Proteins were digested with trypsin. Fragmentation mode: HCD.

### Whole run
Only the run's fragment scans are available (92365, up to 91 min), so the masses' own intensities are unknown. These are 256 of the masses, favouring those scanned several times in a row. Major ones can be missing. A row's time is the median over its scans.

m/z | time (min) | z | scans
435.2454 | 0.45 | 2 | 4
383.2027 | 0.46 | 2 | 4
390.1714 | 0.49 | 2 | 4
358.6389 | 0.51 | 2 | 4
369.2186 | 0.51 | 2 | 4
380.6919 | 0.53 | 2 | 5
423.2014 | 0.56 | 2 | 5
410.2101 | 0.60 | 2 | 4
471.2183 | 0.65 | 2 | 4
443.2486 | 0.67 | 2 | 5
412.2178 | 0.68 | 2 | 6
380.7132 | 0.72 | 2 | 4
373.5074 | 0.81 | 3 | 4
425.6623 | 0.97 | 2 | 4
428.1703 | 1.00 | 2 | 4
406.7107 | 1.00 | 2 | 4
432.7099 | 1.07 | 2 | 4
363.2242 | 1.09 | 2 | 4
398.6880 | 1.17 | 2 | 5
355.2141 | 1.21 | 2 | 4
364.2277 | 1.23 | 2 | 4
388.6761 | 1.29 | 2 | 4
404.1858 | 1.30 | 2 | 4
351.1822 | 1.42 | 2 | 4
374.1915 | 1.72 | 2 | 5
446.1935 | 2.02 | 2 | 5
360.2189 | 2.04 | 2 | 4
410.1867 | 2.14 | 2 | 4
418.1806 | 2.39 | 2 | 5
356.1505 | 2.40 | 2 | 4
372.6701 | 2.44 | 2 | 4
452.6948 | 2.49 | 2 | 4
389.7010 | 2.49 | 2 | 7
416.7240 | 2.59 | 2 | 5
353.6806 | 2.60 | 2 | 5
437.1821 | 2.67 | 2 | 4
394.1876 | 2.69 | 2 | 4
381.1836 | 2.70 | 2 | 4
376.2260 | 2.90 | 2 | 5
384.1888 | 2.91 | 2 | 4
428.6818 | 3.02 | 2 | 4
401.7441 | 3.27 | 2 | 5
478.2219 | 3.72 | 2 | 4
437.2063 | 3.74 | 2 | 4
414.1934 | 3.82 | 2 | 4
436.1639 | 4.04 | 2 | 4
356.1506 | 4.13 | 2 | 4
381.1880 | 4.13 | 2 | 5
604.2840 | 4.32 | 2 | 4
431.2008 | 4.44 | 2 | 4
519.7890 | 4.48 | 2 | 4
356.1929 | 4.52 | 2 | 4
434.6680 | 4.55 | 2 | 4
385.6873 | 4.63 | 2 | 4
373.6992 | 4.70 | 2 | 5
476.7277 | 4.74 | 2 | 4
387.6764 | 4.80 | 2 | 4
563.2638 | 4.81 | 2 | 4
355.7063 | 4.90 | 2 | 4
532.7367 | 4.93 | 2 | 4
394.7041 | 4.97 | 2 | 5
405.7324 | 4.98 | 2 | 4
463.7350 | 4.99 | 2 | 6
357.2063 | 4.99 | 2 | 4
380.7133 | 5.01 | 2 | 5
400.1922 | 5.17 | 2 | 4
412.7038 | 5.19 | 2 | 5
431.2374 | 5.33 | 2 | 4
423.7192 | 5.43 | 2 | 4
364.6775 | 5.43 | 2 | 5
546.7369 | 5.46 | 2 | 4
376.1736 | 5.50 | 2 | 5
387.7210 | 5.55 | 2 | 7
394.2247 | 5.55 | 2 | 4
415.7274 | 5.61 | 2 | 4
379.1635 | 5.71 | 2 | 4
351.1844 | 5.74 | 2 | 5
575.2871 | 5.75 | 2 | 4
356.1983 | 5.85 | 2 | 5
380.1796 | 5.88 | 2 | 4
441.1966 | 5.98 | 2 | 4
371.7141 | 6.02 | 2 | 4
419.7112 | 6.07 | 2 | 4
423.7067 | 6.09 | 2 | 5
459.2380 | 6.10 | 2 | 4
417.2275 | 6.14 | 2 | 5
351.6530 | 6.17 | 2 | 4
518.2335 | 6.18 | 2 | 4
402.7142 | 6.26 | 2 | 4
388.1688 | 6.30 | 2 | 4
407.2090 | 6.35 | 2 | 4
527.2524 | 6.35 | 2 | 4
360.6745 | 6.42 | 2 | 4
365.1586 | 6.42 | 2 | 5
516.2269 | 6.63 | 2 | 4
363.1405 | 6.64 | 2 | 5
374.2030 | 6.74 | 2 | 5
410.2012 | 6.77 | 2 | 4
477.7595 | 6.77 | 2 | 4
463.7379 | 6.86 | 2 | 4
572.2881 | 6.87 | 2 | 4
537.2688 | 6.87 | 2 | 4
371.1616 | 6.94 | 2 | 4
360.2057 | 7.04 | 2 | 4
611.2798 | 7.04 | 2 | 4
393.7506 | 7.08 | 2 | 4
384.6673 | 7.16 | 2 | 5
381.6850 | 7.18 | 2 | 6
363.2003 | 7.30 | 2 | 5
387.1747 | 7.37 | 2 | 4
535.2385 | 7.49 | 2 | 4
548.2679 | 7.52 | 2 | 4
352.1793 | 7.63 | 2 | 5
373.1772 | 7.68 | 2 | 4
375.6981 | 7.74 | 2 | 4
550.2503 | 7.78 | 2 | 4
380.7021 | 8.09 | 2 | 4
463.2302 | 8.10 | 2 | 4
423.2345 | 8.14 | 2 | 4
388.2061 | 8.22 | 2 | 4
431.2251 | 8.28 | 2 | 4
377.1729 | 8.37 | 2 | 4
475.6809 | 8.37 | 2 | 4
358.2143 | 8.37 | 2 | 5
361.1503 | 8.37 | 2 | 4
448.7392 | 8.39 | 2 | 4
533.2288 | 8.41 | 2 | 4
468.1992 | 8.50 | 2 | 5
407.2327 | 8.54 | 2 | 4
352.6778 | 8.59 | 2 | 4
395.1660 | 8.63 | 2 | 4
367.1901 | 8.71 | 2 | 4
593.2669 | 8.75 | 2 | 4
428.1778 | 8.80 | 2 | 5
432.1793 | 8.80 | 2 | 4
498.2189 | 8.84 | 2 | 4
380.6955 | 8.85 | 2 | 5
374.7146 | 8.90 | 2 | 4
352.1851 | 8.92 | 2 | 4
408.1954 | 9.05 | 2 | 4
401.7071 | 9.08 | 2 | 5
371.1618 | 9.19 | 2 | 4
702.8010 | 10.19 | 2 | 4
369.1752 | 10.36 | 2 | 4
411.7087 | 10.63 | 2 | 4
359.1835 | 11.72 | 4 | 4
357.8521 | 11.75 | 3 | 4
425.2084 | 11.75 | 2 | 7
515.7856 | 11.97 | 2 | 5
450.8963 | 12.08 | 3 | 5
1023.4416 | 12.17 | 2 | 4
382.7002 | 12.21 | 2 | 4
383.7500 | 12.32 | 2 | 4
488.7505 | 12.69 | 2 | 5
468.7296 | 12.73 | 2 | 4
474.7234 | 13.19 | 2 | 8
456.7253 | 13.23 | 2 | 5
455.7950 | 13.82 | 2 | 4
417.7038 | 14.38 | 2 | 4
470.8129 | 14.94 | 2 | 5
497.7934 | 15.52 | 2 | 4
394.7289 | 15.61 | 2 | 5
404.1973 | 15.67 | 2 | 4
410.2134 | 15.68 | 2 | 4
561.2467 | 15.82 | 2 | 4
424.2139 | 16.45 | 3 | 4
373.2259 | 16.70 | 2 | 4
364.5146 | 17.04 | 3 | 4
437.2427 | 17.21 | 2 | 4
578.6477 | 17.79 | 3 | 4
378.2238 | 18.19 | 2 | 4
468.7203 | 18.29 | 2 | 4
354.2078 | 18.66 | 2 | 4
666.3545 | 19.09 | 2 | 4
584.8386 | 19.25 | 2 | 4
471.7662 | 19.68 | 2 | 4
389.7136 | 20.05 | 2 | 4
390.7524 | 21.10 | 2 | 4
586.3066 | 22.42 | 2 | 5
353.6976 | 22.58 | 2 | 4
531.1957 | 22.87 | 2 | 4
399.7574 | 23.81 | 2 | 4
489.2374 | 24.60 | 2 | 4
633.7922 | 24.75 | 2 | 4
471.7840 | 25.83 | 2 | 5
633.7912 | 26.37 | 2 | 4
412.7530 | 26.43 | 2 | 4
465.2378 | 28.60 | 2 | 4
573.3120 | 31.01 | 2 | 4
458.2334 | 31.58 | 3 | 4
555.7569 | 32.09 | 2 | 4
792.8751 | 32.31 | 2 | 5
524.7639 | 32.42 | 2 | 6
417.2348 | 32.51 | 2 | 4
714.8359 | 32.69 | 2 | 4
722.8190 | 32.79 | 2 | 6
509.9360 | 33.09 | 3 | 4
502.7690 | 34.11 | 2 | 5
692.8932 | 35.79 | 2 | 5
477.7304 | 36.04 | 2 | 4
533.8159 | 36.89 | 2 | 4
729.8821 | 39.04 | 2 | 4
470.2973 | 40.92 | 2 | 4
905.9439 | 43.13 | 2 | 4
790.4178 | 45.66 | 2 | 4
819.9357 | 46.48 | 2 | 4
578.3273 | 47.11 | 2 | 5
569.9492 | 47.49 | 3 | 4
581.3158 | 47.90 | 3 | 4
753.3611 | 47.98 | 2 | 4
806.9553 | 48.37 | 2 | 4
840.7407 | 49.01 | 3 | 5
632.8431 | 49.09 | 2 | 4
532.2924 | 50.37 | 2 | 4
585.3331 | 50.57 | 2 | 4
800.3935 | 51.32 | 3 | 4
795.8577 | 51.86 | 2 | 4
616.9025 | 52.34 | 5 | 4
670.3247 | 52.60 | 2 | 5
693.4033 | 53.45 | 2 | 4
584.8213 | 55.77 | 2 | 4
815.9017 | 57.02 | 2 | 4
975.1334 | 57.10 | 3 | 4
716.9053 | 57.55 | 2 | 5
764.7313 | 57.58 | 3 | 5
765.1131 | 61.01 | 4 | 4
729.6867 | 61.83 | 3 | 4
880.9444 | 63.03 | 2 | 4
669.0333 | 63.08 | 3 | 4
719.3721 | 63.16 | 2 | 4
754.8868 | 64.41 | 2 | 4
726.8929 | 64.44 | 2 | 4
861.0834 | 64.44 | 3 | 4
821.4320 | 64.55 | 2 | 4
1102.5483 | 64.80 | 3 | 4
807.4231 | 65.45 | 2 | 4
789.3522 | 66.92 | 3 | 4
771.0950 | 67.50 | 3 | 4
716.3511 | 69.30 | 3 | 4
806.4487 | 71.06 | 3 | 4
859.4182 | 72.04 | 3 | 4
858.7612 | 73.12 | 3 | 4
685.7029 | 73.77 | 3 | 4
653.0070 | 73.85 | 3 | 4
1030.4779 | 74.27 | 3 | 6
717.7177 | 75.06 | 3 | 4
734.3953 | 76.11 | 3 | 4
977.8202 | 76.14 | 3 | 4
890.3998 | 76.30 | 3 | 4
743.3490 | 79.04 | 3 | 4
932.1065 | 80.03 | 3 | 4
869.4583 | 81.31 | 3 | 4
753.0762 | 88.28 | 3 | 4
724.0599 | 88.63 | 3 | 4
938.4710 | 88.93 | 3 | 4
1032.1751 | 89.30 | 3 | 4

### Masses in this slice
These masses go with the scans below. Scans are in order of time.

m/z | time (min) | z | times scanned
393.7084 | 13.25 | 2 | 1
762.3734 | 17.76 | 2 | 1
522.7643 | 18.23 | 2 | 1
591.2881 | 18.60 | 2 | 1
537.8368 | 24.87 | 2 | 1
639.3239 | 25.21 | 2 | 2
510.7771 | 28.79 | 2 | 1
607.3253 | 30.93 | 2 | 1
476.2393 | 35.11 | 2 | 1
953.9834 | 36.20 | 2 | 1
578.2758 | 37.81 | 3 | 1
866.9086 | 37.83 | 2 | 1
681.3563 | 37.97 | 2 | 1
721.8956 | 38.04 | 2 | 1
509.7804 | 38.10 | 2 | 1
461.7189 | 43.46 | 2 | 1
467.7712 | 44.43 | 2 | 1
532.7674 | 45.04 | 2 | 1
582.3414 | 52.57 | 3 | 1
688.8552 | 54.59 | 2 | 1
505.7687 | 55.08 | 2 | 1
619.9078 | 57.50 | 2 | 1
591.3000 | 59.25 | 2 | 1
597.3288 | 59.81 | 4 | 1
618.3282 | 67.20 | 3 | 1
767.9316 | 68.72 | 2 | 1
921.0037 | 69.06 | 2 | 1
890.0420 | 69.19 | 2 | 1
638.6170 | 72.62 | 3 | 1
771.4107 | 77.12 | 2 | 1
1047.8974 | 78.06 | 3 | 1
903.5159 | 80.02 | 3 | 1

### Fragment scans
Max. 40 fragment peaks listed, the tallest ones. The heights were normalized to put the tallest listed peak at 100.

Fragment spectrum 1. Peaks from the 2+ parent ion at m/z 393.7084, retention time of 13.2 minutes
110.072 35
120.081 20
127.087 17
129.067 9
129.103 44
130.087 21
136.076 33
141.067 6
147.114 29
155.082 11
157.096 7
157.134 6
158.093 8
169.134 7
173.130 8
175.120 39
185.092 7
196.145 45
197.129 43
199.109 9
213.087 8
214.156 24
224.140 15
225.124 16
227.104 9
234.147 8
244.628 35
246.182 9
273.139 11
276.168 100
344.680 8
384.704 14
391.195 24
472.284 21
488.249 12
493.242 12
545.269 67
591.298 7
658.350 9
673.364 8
Rank 1: QLGPDTR (0.95)
Annotation: 127.087 is internal GP-CO | 155.082 is internal GP | 158.093 is y1-NH3 | 175.120 is y1 | 185.092 is internal PD-CO | 213.087 is internal PD | 214.156 is a2 | 224.140 is b2-H2O | 225.124 is b2-NH3 | 244.628 is y4++ | 273.139 is y5++ | 276.168 is y2 | 384.704 is parent-H2O++ | 391.195 is y3 | 488.249 is y4 | 493.242 is b5-H2O | 545.269 is y5 | 658.350 is y6

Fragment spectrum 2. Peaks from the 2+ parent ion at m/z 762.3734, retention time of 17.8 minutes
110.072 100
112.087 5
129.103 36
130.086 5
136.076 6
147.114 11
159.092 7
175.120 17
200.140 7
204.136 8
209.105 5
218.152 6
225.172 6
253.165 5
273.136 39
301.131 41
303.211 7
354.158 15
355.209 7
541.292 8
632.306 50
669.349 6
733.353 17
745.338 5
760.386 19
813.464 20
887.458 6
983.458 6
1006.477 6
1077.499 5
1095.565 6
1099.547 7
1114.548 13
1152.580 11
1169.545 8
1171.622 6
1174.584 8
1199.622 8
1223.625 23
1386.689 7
Rank 1: HYAGPTEVQWHAK (0.99)
Annotation: 110.072 is imm(H) | 129.103 is y1-H2O | 130.086 is y1-NH3 | 136.076 is imm(Y) | 147.114 is y1 | 159.092 is imm(W) | 200.140 is y2-H2O | 209.105 is internal HA | 218.152 is y2 | 273.136 is a2 | 301.131 is b2 | 354.158 is b3-H2O | 355.209 is y3 | 541.292 is y4 | 669.349 is y5 | 983.458 is b9 | 1095.565 is y9 | 1152.580 is y10 | 1169.545 is b10 | 1223.625 is y11 | 1386.689 is y12

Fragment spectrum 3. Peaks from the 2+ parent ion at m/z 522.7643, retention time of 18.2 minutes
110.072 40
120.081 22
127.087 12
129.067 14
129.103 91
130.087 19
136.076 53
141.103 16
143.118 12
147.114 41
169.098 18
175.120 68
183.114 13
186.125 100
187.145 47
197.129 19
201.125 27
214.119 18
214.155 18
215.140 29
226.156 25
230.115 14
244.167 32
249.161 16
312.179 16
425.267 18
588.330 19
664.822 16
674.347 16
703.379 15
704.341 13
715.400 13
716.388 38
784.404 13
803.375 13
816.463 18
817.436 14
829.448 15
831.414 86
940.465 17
Rank 1: NVDQYIHR (0.99)
Annotation: 110.072 is imm(H) | 136.076 is imm(Y) | 175.120 is y1 | 186.125 is a2 | 214.119 is b2 | 312.179 is y2 | 425.267 is y3 | 588.330 is y4 | 716.388 is y5 | 831.414 is y6

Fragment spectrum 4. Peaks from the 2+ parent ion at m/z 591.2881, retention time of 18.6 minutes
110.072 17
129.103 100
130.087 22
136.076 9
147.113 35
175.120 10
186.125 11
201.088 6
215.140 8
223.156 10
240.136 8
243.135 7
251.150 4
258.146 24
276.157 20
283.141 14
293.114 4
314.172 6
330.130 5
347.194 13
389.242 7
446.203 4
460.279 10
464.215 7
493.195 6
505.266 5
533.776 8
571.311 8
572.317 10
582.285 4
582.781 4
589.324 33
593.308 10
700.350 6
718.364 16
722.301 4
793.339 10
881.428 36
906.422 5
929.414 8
Rank 1: DGKYEEALEK (0.99)
Annotation: 129.103 is y1-H2O | 130.087 is y1-NH3 | 136.076 is imm(Y) | 147.113 is y1 | 186.125 is internal GK | 201.088 is internal EA | 215.140 is internal LE-CO | 243.135 is internal LE | 258.146 is y2-H2O | 276.157 is y2 | 283.141 is b3-H2O | 293.114 is internal YE | 314.172 is internal EAL | 330.130 is internal EEA | 389.242 is y3 | 446.203 is b4-H2O | 460.279 is y4 | 464.215 is b4 | 493.195 is internal YEEA | 505.266 is y8++ | 533.776 is y9++ | 571.311 is y5-H2O | 582.285 is parent-H2O++ | 582.781 is parent-NH3++ | 589.324 is y5 | 700.350 is y6-H2O | 718.364 is y6 | 722.301 is b6 | 793.339 is b7 | 881.428 is y7 | 906.422 is b8

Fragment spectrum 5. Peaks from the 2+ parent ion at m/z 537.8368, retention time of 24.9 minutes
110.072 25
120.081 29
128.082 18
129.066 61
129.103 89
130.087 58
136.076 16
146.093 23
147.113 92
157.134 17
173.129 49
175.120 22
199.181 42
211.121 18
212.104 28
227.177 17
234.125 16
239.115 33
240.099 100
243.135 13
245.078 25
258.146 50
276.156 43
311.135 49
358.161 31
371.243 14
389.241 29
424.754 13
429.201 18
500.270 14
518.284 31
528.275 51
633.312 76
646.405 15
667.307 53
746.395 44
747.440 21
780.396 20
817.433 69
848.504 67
Rank 1: LITTFKPVR (0.95)
Annotation: 120.081 is imm(F) | 175.120 is y1 | 199.181 is a2 | 227.177 is b2 | 371.243 is y3 | 424.754 is y7++ | 646.405 is y5 | 848.504 is y7
Likely co-fragmented peptide: QQALDELEK (2+), giving 147.113 is y1 | 276.156 is y2 | 389.241 is y3 | 518.284 is y4 | 633.312 is y5 | 746.395 is y6 | 817.433 is y7

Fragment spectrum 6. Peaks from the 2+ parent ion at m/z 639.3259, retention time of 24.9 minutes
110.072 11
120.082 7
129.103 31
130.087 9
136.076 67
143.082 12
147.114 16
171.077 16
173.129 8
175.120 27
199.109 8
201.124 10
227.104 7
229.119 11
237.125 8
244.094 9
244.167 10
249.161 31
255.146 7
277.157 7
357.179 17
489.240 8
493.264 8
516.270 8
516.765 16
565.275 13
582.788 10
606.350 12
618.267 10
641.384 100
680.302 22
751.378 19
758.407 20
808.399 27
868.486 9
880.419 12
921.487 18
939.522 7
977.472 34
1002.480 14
Rank 1: LDQLKDEFNR (0.70) or LDQIKDEFNR (0.30)
Annotation (best match): 120.082 is imm(F) | 175.120 is y1 | 201.124 is a2 | 229.119 is b2 | 357.179 is b3 | 516.270 is y8-H2O++ | 516.765 is y8-NH3++ | 565.275 is y4 | 582.788 is y9++ | 680.302 is y5 | 808.399 is y6 | 921.487 is y7

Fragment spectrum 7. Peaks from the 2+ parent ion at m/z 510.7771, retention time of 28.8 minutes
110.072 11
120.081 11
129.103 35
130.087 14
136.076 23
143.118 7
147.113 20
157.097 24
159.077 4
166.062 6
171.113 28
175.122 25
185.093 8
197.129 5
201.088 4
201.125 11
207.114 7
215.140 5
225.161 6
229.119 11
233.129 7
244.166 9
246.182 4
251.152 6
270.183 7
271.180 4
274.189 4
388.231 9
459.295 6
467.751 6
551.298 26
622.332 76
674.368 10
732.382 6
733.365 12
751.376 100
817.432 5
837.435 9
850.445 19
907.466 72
Rank 1: LGVEAYNVR (0.99)
Annotation: 129.103 is internal GV-CO | 136.076 is imm(Y) | 143.118 is a2 | 157.097 is internal GV | 171.113 is b2 | 175.122 is y1 | 201.088 is internal EA | 201.125 is internal VE-CO | 229.119 is internal VE | 270.183 is b3 | 274.189 is y2 | 388.231 is y3 | 551.298 is y4 | 622.332 is y5 | 733.365 is y6-H2O | 751.376 is y6 | 850.445 is y7 | 907.466 is y8

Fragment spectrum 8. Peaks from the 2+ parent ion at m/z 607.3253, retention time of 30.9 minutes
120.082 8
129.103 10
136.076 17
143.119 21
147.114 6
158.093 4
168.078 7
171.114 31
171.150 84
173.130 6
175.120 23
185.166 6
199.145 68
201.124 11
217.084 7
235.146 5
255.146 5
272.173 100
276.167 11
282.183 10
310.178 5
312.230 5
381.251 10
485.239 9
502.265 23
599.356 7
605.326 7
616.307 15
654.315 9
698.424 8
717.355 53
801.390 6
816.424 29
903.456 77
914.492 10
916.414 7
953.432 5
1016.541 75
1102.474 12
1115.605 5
Rank 1: VAESEVIVDPR (0.99)
Annotation: 143.119 is a2 | 158.093 is y1-NH3 | 171.114 is b2 | 175.120 is y1 | 255.146 is y2-NH3 | 272.173 is y2 | 599.356 is y5 | 698.424 is y6 | 914.492 is y8
Likely co-fragmented peptide: VVLSVTNPETR (2+), giving 199.145 is b2 | 276.167 is y2 | 312.230 is b3 | 502.265 is y4 | 616.307 is y5 | 717.355 is y6 | 816.424 is y7 | 903.456 is y8 | 1016.541 is y9 | 1115.605 is y10

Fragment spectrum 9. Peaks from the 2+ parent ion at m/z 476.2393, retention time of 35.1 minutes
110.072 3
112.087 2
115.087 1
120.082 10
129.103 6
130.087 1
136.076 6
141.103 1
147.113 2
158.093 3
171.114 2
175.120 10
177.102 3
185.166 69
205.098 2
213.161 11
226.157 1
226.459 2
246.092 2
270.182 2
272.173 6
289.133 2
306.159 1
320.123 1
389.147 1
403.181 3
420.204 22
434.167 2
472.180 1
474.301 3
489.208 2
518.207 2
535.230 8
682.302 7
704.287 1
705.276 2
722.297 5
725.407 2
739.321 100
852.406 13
Rank 1: VIGFDNMR (0.99)
Annotation: 112.087 is imm(R-NH3) | 120.082 is imm(F) | 158.093 is y1-NH3 | 171.114 is internal IG | 175.120 is y1 | 177.102 is internal GF-CO | 185.166 is a2 | 205.098 is internal GF | 213.161 is b2 | 246.092 is internal NM | 270.182 is b3 | 289.133 is y2-NH3 | 306.159 is y2 | 320.123 is internal GFD | 403.181 is y3-NH3 | 420.204 is y3 | 434.167 is internal GFDN | 518.207 is y4-NH3 | 535.230 is y4 | 682.302 is y5 | 722.297 is y6-NH3 | 739.321 is y6 | 852.406 is y7

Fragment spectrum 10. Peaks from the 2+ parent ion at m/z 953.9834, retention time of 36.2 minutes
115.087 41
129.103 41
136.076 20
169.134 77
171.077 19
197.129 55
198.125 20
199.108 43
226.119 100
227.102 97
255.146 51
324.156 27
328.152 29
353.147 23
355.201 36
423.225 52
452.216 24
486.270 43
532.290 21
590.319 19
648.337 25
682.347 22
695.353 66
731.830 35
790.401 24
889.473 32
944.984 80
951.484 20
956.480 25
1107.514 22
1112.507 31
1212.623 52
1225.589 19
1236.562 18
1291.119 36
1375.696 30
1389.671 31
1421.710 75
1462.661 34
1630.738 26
Rank 1: ELSRPVLGGSSEYPYPR (0.90)
Annotation: 136.076 is imm(Y) | 255.146 is y2-NH3 | 486.270 is b4 | 532.290 is y4 | 695.353 is y5 | 889.473 is y16++ | 944.984 is parent-H2O++ | 1112.507 is y10 | 1212.623 is b12 | 1225.589 is y11 | 1375.696 is b13 | 1421.710 is y13

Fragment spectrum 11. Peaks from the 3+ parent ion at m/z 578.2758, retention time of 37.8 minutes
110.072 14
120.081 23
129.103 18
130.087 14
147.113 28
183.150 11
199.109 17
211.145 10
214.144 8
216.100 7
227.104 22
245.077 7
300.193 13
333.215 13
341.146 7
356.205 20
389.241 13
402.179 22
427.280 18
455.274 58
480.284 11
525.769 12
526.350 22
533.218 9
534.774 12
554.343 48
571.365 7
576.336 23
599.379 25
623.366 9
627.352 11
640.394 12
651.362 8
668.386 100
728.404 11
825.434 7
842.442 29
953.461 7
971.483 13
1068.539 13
Rank 1: TYHMIDEDEPILEK (0.90)
Annotation: 110.072 is imm(H) | 129.103 is y1-H2O | 130.087 is y1-NH3 | 147.113 is y1 | 300.193 is y5++ | 356.205 is y6-NH3++ | 389.241 is y3 | 402.179 is b3 | 533.218 is b4 | 599.379 is y5 | 825.434 is y7-H2O

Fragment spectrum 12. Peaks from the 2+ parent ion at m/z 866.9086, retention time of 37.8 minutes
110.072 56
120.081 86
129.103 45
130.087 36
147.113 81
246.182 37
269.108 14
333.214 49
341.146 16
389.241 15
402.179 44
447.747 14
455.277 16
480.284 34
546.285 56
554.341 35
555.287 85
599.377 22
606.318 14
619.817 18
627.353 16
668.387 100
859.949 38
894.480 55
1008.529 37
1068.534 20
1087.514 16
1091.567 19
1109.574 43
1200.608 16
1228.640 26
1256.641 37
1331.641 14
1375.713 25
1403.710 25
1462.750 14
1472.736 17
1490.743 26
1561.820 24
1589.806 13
The same neutral mass as scan 11, at another charge and at about the same time. The peaks in common include that scan's b3, y1, y3 and y5.
Rank 1: TYHMIDEDEPILEK (0.90)
Annotation: 110.072 is imm(H) | 129.103 is y1-H2O | 130.087 is y1-NH3 | 147.113 is y1 | 389.241 is y3 | 402.179 is b3 | 599.377 is y5 | 1087.514 is y9 | 1200.608 is y10 | 1331.641 is y11

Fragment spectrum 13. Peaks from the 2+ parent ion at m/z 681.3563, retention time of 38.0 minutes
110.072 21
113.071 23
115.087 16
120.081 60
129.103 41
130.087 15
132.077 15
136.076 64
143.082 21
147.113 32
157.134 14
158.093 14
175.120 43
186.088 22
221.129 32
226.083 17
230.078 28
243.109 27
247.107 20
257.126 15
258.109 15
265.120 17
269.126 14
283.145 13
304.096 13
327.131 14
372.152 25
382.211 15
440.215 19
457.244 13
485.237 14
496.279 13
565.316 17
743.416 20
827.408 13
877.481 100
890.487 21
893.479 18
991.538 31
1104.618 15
Rank 1: AADNIPGNLYSVK (0.99)
Annotation: 115.087 is a2 | 129.103 is y1-H2O | 130.087 is y1-NH3 | 136.076 is imm(Y) | 143.082 is b2 | 147.113 is y1 | 258.109 is b3 | 269.126 is internal PGN | 372.152 is b4 | 382.211 is internal NIPG | 440.215 is internal DNIP | 457.244 is a5 | 485.237 is b5 | 496.279 is y4 | 877.481 is y8 | 1104.618 is y10

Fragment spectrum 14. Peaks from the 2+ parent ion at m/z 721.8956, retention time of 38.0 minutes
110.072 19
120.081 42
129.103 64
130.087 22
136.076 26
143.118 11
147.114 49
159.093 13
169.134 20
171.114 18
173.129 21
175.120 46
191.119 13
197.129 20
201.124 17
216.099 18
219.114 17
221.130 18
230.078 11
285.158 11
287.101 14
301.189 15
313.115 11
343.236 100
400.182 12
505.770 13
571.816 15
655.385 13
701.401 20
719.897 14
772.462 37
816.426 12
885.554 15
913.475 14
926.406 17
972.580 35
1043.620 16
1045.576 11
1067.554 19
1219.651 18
Rank 1: LGNDASISQTIPVK (0.99)
Annotation: 129.103 is y1-H2O | 130.087 is y1-NH3 | 143.118 is a2 | 147.114 is y1 | 171.114 is b2 | 285.158 is b3 | 287.101 is internal GND | 343.236 is y3 | 400.182 is b4 | 772.462 is y7 | 885.554 is y8 | 972.580 is y9 | 1043.620 is y10

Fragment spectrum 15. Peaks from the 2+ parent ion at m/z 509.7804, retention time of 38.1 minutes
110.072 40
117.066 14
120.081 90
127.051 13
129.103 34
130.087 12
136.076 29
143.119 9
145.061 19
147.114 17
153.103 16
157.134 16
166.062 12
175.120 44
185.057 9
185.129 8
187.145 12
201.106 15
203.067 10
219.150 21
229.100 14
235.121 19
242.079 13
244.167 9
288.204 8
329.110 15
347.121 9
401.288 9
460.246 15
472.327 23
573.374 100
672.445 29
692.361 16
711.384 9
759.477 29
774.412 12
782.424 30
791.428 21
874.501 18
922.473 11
Rank 1: GSDSVTALLR (0.99)
Annotation: 117.066 is a2 | 127.051 is b2-H2O | 145.061 is b2 | 157.134 is internal AL-CO | 175.120 is y1 | 185.057 is internal SD-H2O | 185.129 is internal AL | 203.067 is internal SD | 242.079 is b3-H2O | 288.204 is y2 | 329.110 is b4-H2O | 347.121 is b4 | 401.288 is y3 | 472.327 is y4 | 573.374 is y5 | 672.445 is y6 | 759.477 is y7 | 874.501 is y8

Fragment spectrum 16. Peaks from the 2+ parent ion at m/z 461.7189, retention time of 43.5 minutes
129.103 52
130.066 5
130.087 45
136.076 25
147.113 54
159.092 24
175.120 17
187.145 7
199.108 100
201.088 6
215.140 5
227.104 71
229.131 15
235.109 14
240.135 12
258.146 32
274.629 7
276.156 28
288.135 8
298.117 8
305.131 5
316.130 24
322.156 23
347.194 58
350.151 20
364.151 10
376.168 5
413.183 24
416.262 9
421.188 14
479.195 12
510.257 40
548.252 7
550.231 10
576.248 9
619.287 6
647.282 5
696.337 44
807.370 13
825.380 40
Rank 1: PEWYAEK (0.99)
Annotation: 129.103 is y1-H2O | 130.087 is y1-NH3 | 136.076 is imm(Y) | 147.113 is y1 | 159.092 is imm(W) | 199.108 is a2 | 201.088 is internal AE | 227.104 is b2 | 235.109 is internal YA | 258.146 is y2-H2O | 276.156 is y2 | 288.135 is internal EW-CO | 298.117 is internal EW-H2O | 316.130 is internal EW | 322.156 is internal WY-CO | 347.194 is y3 | 350.151 is internal WY | 364.151 is internal YAE | 413.183 is b3 | 421.188 is internal WYA | 479.195 is internal EWY | 510.257 is y4 | 548.252 is a4 | 550.231 is internal EWYA | 576.248 is b4 | 619.287 is a5 | 647.282 is b5 | 696.337 is y5 | 807.370 is y6-H2O | 825.380 is y6

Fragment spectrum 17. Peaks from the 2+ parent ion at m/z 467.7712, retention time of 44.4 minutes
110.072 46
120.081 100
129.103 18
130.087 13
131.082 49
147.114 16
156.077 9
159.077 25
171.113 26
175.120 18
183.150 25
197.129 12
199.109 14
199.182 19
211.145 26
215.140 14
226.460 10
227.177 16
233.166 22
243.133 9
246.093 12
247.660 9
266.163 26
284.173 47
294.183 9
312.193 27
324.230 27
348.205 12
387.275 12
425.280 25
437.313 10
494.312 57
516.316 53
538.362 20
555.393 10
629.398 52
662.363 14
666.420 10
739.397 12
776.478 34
Rank 1: SAFLEIVR (0.99)
Annotation: 120.081 is imm(F) | 131.082 is a2 | 159.077 is b2 | 175.120 is y1 | 387.275 is y3 | 516.316 is y4 | 629.398 is y5 | 776.478 is y6

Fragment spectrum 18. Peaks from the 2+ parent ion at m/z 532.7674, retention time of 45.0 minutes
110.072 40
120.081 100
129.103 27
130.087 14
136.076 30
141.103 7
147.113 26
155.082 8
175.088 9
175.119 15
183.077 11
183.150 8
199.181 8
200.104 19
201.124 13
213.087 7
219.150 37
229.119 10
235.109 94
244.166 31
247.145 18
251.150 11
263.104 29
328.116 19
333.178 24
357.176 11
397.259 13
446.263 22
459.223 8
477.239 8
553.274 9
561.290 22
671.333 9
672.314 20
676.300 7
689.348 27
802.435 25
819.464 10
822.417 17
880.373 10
Rank 1: DFIQDIGEK (0.99)
Annotation: 120.081 is imm(F) | 129.103 is y1-H2O | 130.087 is y1-NH3 | 147.113 is y1 | 201.124 is internal DI-CO | 229.119 is internal DI | 235.109 is a2 | 263.104 is b2 | 333.178 is y3 | 357.176 is internal IQD | 446.263 is y4 | 561.290 is y5 | 671.333 is y6-H2O | 689.348 is y6 | 802.435 is y7

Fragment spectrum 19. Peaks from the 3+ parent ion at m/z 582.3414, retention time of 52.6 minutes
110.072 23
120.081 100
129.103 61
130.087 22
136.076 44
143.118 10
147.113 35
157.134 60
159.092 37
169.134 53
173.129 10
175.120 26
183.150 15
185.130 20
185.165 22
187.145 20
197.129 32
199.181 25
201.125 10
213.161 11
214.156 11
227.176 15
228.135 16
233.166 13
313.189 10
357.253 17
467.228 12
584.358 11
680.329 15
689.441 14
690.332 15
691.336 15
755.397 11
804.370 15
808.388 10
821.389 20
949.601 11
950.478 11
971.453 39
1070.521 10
Rank 1: AIQLGNAQFLFGKPIK (0.90)
Annotation: 120.081 is imm(F) | 129.103 is y1-H2O | 130.087 is y1-NH3 | 147.113 is y1 | 157.134 is a2 | 185.130 is b2 | 313.189 is b3 | 357.253 is y3 | 689.441 is y6 | 949.601 is y8

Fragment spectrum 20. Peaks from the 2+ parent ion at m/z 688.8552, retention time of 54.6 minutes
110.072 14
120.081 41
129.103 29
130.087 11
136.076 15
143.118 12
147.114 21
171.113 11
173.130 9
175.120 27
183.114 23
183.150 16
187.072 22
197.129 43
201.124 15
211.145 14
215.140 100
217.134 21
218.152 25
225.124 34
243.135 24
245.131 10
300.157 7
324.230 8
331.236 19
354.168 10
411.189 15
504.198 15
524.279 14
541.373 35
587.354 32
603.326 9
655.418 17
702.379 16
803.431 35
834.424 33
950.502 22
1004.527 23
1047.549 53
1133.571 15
Rank 1: LSEPFTDGLLER (0.99)
Annotation: 120.081 is imm(F) | 173.130 is a2 | 175.120 is y1 | 183.114 is b2-H2O | 201.124 is b2 | 524.279 is y9++ | 587.354 is y5 | 702.379 is y6 | 803.431 is y7 | 950.502 is y8 | 1047.549 is y9

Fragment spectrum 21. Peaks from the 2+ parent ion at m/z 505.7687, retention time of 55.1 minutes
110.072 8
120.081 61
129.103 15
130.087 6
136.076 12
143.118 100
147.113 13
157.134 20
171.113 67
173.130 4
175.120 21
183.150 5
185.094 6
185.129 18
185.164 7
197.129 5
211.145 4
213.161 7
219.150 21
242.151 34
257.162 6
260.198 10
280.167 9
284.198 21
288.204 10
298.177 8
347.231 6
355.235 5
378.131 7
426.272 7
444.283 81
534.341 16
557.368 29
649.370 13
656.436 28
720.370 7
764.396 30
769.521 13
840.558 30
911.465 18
Rank 1: VFDDFLVR (0.99)
Annotation: 120.081 is imm(F) | 175.120 is y1 | 219.150 is a2 | 257.162 is y2-NH3 | 378.131 is internal FDD | 534.341 is y4 | 649.370 is y5 | 764.396 is y6 | 911.465 is y7

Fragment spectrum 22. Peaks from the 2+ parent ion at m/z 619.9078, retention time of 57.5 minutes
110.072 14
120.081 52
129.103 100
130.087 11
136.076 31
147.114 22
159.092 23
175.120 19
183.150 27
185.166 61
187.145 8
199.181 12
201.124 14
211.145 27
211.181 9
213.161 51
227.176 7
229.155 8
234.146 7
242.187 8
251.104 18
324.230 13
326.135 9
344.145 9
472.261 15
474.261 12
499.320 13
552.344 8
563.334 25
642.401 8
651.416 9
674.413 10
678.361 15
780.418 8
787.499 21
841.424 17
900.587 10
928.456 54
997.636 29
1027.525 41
Rank 1: KLPLLIDVLSK (0.99)
Annotation: 129.103 is y1-H2O | 130.087 is y1-NH3 | 147.114 is y1 | 234.146 is y2 | 242.187 is b2 | 499.320 is y9++ | 674.413 is y6 | 787.499 is y7 | 900.587 is y8 | 997.636 is y9

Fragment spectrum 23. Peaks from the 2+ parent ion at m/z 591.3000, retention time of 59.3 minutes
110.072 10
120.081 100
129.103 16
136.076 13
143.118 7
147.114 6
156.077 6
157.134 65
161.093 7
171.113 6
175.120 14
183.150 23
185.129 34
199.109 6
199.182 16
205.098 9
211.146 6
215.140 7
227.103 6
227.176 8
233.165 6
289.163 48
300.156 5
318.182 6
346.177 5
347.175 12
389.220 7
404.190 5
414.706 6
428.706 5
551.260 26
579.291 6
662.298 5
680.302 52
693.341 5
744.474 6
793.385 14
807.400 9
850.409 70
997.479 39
Rank 1: ALFGIEFDNR (0.99)
Annotation: 120.081 is imm(F) | 143.118 is internal GI-CO | 157.134 is a2 | 171.113 is internal GI | 175.120 is y1 | 185.129 is b2 | 205.098 is internal FG | 289.163 is y2 | 300.156 is internal GIE | 318.182 is internal LFG | 389.220 is b4 | 404.190 is y3 | 551.260 is y4 | 662.298 is y5-H2O | 680.302 is y5 | 793.385 is y6 | 850.409 is y7 | 997.479 is y8

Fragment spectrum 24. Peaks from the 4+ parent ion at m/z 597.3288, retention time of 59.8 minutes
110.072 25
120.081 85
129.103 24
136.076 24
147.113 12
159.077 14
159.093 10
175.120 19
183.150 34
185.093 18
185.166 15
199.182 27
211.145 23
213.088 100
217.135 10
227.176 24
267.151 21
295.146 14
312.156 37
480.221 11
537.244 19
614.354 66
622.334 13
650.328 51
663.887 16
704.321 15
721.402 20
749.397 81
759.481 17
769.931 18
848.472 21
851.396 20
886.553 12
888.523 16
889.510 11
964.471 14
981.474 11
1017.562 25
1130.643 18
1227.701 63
Rank 1: DAGVHGLVVPDVPLEETEILRK (0.99)
Annotation: 110.072 is imm(H) | 129.103 is y1-H2O | 147.113 is y1 | 159.077 is a2 | 183.150 is internal PL-CO | 185.093 is internal PD-CO | 199.182 is internal IL-CO | 211.145 is internal PL | 213.088 is internal PD | 227.176 is internal IL | 312.156 is internal VPD | 480.221 is b5 | 537.244 is b6 | 614.354 is y10++ | 622.334 is a7 | 650.328 is b7 | 663.887 is y11++ | 721.402 is y12++ | 749.397 is b8 | 759.481 is y6 | 769.931 is y13++ | 848.472 is b9 | 888.523 is y7 | 1017.562 is y8 | 1130.643 is y9 | 1227.701 is y10

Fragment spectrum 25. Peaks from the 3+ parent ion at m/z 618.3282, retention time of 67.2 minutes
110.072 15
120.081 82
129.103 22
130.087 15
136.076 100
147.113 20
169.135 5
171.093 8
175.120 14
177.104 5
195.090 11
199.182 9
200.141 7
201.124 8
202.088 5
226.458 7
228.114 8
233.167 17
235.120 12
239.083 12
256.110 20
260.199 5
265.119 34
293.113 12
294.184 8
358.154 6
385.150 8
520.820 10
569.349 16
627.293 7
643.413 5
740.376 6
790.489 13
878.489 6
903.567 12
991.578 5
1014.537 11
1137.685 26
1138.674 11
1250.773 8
Rank 1: NHFDLLVPENILWSR (0.90)
Annotation: 110.072 is imm(H) | 120.081 is imm(F) | 175.120 is y1 | 627.293 is b5 | 740.376 is b6 | 1014.537 is y8

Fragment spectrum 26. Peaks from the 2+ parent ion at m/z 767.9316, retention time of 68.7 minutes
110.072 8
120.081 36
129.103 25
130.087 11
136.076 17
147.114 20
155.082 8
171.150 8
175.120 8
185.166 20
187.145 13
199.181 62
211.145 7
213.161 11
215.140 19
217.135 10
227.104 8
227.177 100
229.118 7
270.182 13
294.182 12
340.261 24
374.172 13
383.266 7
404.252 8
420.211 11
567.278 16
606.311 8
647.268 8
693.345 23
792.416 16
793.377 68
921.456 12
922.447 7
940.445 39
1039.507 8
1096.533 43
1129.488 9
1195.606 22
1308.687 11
Rank 1: IIIVGVFPEFSGEK (0.99)
Annotation: 120.081 is imm(F) | 129.103 is y1-H2O | 130.087 is y1-NH3 | 147.114 is y1 | 185.166 is internal IV-CO | 199.181 is a2 | 213.161 is internal IV | 227.104 is internal PE | 227.177 is b2 | 270.182 is internal IVG | 340.261 is b3 | 374.172 is internal FPE | 383.266 is internal IIVG | 420.211 is y4 | 567.278 is y5 | 647.268 is internal PEFSGE | 793.377 is y7 | 940.445 is y8 | 1039.507 is y9 | 1096.533 is y10 | 1195.606 is y11 | 1308.687 is y12
Likely co-fragmented peptide: LTYTLDEIEGPFEVSSDGTVK (3+), giving 215.140 is b2 | 404.252 is y4 | 606.311 is y6 | 693.345 is y7 | 792.416 is y8 | 921.456 is y9

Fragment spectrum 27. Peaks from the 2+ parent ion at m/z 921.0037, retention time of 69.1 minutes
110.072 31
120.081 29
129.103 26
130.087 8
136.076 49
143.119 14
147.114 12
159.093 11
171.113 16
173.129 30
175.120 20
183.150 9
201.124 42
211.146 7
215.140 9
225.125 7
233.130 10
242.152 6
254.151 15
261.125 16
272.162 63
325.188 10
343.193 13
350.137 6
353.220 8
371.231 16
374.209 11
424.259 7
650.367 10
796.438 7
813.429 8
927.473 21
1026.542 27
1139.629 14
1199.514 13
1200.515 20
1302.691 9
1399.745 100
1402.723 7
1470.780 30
Rank 1: TVAVAPYIVNYSGALFR (0.99)
Annotation: 120.081 is imm(F) | 136.076 is imm(Y) | 143.119 is internal VA-CO | 171.113 is internal VA | 173.129 is a2 | 175.120 is y1 | 201.124 is b2 | 233.130 is internal PY-CO | 242.152 is internal AVA | 254.151 is b3-H2O | 261.125 is internal PY | 272.162 is b3 | 353.220 is b4-H2O | 371.231 is b4 | 374.209 is internal PYI | 424.259 is b5-H2O | 650.367 is y6 | 813.429 is y7 | 927.473 is y8 | 1026.542 is y9 | 1139.629 is y10 | 1302.691 is y11 | 1399.745 is y12 | 1470.780 is y13

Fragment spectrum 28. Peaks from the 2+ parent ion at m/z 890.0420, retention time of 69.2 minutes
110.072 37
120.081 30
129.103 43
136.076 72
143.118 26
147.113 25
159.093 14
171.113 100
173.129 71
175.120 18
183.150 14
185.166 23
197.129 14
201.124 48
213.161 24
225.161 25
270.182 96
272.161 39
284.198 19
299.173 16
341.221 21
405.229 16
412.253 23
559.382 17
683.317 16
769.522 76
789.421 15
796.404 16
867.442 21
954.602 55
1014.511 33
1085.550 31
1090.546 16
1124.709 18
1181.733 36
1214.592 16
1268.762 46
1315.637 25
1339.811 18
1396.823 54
Rank 1: VAVLGASGGIGQPLSLLVK (0.99)
Annotation: 129.103 is y1-H2O | 143.118 is a2 | 147.113 is y1 | 171.113 is b2 | 173.129 is internal LS-CO | 185.166 is internal VL-CO | 201.124 is internal LS | 213.161 is internal VL | 270.182 is b3 | 284.198 is internal AVL | 299.173 is internal IGQ | 341.221 is internal AVLG | 559.382 is y5 | 769.522 is y7 | 954.602 is y9 | 1124.709 is y11 | 1181.733 is y12 | 1268.762 is y13 | 1339.811 is y14 | 1396.823 is y15
Likely co-fragmented peptide: LGYETEAFAIYDVMR (2+), giving 175.120 is y1 | 405.229 is y3 | 683.317 is y5 | 796.404 is y6 | 867.442 is y7 | 1014.511 is y8 | 1085.550 is y9 | 1214.592 is y10 | 1315.637 is y11

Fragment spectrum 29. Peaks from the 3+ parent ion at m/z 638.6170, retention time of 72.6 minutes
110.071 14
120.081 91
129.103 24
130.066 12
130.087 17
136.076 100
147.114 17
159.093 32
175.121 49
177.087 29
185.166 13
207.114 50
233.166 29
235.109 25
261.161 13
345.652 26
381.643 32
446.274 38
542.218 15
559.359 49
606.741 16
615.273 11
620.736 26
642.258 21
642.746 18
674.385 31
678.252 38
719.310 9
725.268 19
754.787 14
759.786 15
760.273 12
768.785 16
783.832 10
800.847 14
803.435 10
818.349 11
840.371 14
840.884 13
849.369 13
Rank 1: AYLFNDYWEDIGTIR with a calcium ion in place of two protons (+37.947 Da); the site is not settled (0.90)
Annotation: 120.081 is imm(F) | 136.076 is imm(Y) | 159.093 is imm(W) | 175.121 is y1 | 207.114 is a2 | 233.166 is internal LF-CO | 235.109 is b2 | 261.161 is internal LF | 446.274 is y4 | 559.359 is y5 | 674.385 is y6 | 783.832 is y12++ | 803.435 is y7 | 840.371 is y13++

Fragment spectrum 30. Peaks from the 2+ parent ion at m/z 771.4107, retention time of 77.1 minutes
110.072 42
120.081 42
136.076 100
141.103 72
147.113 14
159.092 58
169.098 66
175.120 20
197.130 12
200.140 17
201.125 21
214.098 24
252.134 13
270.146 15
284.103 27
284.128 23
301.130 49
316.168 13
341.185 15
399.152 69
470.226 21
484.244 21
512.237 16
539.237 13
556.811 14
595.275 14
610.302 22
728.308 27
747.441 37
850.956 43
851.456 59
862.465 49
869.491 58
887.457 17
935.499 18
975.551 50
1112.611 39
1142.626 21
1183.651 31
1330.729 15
Rank 1: WNVSSVPAFFFIK (0.90)
Annotation: 120.081 is imm(F) | 147.113 is y1 | 159.092 is imm(W) | 284.103 is b2-NH3 | 301.130 is b2 | 316.168 is internal PAF | 610.302 is internal PAFFF | 869.491 is y7 | 1142.626 is y10

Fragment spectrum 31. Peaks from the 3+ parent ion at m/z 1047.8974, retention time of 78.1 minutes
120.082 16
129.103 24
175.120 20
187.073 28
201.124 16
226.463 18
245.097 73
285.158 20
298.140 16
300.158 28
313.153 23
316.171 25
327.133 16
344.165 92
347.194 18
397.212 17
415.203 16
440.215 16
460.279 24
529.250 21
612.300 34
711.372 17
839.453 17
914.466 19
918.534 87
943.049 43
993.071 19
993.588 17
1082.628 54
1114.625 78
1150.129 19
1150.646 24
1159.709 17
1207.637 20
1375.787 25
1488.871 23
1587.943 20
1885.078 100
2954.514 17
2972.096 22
Rank 1: GELSATAVNAPM(+15.99)VPAEVLSELKPYVVLAEK (0.90)
Annotation: 129.103 is y1-H2O | 187.073 is b2 | 201.124 is internal LS | 245.097 is internal PM(+15.99) | 285.158 is internal AVN | 298.140 is internal PAE | 300.158 is b3 | 344.165 is internal PM(+15.99)V | 347.194 is y3 | 397.212 is internal VPAE | 415.203 is internal APM(+15.99)V | 440.215 is b5-H2O | 460.279 is y4 | 612.300 is b7-H2O | 711.372 is b8-H2O | 914.466 is b10 | 918.534 is y8 | 943.049 is y17++ | 1082.628 is y20-CH4SO++ | 1114.625 is y20++ | 1150.129 is y21++ | 1159.709 is y10 | 1375.787 is y12 | 1488.871 is y13 | 1587.943 is y14 | 1885.078 is y17

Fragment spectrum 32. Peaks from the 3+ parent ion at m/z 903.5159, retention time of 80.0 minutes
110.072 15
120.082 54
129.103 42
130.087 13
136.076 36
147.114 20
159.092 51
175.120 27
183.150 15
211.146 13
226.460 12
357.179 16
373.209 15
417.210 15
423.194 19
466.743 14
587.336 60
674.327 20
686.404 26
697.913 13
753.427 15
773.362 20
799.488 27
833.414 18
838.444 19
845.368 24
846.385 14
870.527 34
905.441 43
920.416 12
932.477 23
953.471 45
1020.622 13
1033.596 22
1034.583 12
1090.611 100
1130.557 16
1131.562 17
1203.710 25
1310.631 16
Rank 1: (+42.01)-AKDPVRVLVTGAAGQIGYALVPMIAR (0.90)
Annotation: 136.076 is imm(Y) | 175.120 is y1 | 357.179 is b3 | 587.336 is y5 | 686.404 is y6 | 753.427 is b15++ | 799.488 is y7 | 870.527 is y8 | 1020.622 is b9 | 1033.596 is y9 | 1090.611 is y10

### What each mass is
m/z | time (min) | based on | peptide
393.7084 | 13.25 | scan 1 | QLGPDTR
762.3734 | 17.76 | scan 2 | HYAGPTEVQWHAK
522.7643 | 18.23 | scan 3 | NVDQYIHR
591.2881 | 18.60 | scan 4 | DGKYEEALEK
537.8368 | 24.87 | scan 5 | LITTFKPVR
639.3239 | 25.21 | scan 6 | LDQLKDEFNR (I or L uncertain)
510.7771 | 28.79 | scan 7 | LGVEAYNVR
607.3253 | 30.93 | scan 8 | VAESEVIVDPR
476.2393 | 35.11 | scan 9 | VIGFDNMR
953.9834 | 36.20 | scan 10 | ELSRPVLGGSSEYPYPR
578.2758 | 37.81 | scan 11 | TYHMIDEDEPILEK
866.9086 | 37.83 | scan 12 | TYHMIDEDEPILEK
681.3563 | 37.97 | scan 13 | AADNIPGNLYSVK
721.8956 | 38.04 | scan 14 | LGNDASISQTIPVK
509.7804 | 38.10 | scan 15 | GSDSVTALLR
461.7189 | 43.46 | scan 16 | PEWYAEK
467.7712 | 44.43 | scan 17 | SAFLEIVR
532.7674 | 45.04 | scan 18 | DFIQDIGEK
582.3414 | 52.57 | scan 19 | AIQLGNAQFLFGKPIK
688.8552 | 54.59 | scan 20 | LSEPFTDGLLER
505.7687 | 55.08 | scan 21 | VFDDFLVR
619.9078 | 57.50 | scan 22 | KLPLLIDVLSK
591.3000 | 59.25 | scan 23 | ALFGIEFDNR
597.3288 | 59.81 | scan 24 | DAGVHGLVVPDVPLEETEILRK
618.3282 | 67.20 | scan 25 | NHFDLLVPENILWSR
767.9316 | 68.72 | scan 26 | IIIVGVFPEFSGEK
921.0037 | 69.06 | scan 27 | TVAVAPYIVNYSGALFR
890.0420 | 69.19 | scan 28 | VAVLGASGGIGQPLSLLVK
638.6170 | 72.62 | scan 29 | AYLFNDYWEDIGTIR + a calcium ion in place of two protons (+37.947 Da) (site open)
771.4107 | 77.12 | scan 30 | WNVSSVPAFFFIK
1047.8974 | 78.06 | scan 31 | GELSATAVNAPM(+15.99)VPAEVLSELKPYVVLAEK
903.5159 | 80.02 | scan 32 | (+42.01)-AKDPVRVLVTGAAGQIGYALVPMIAR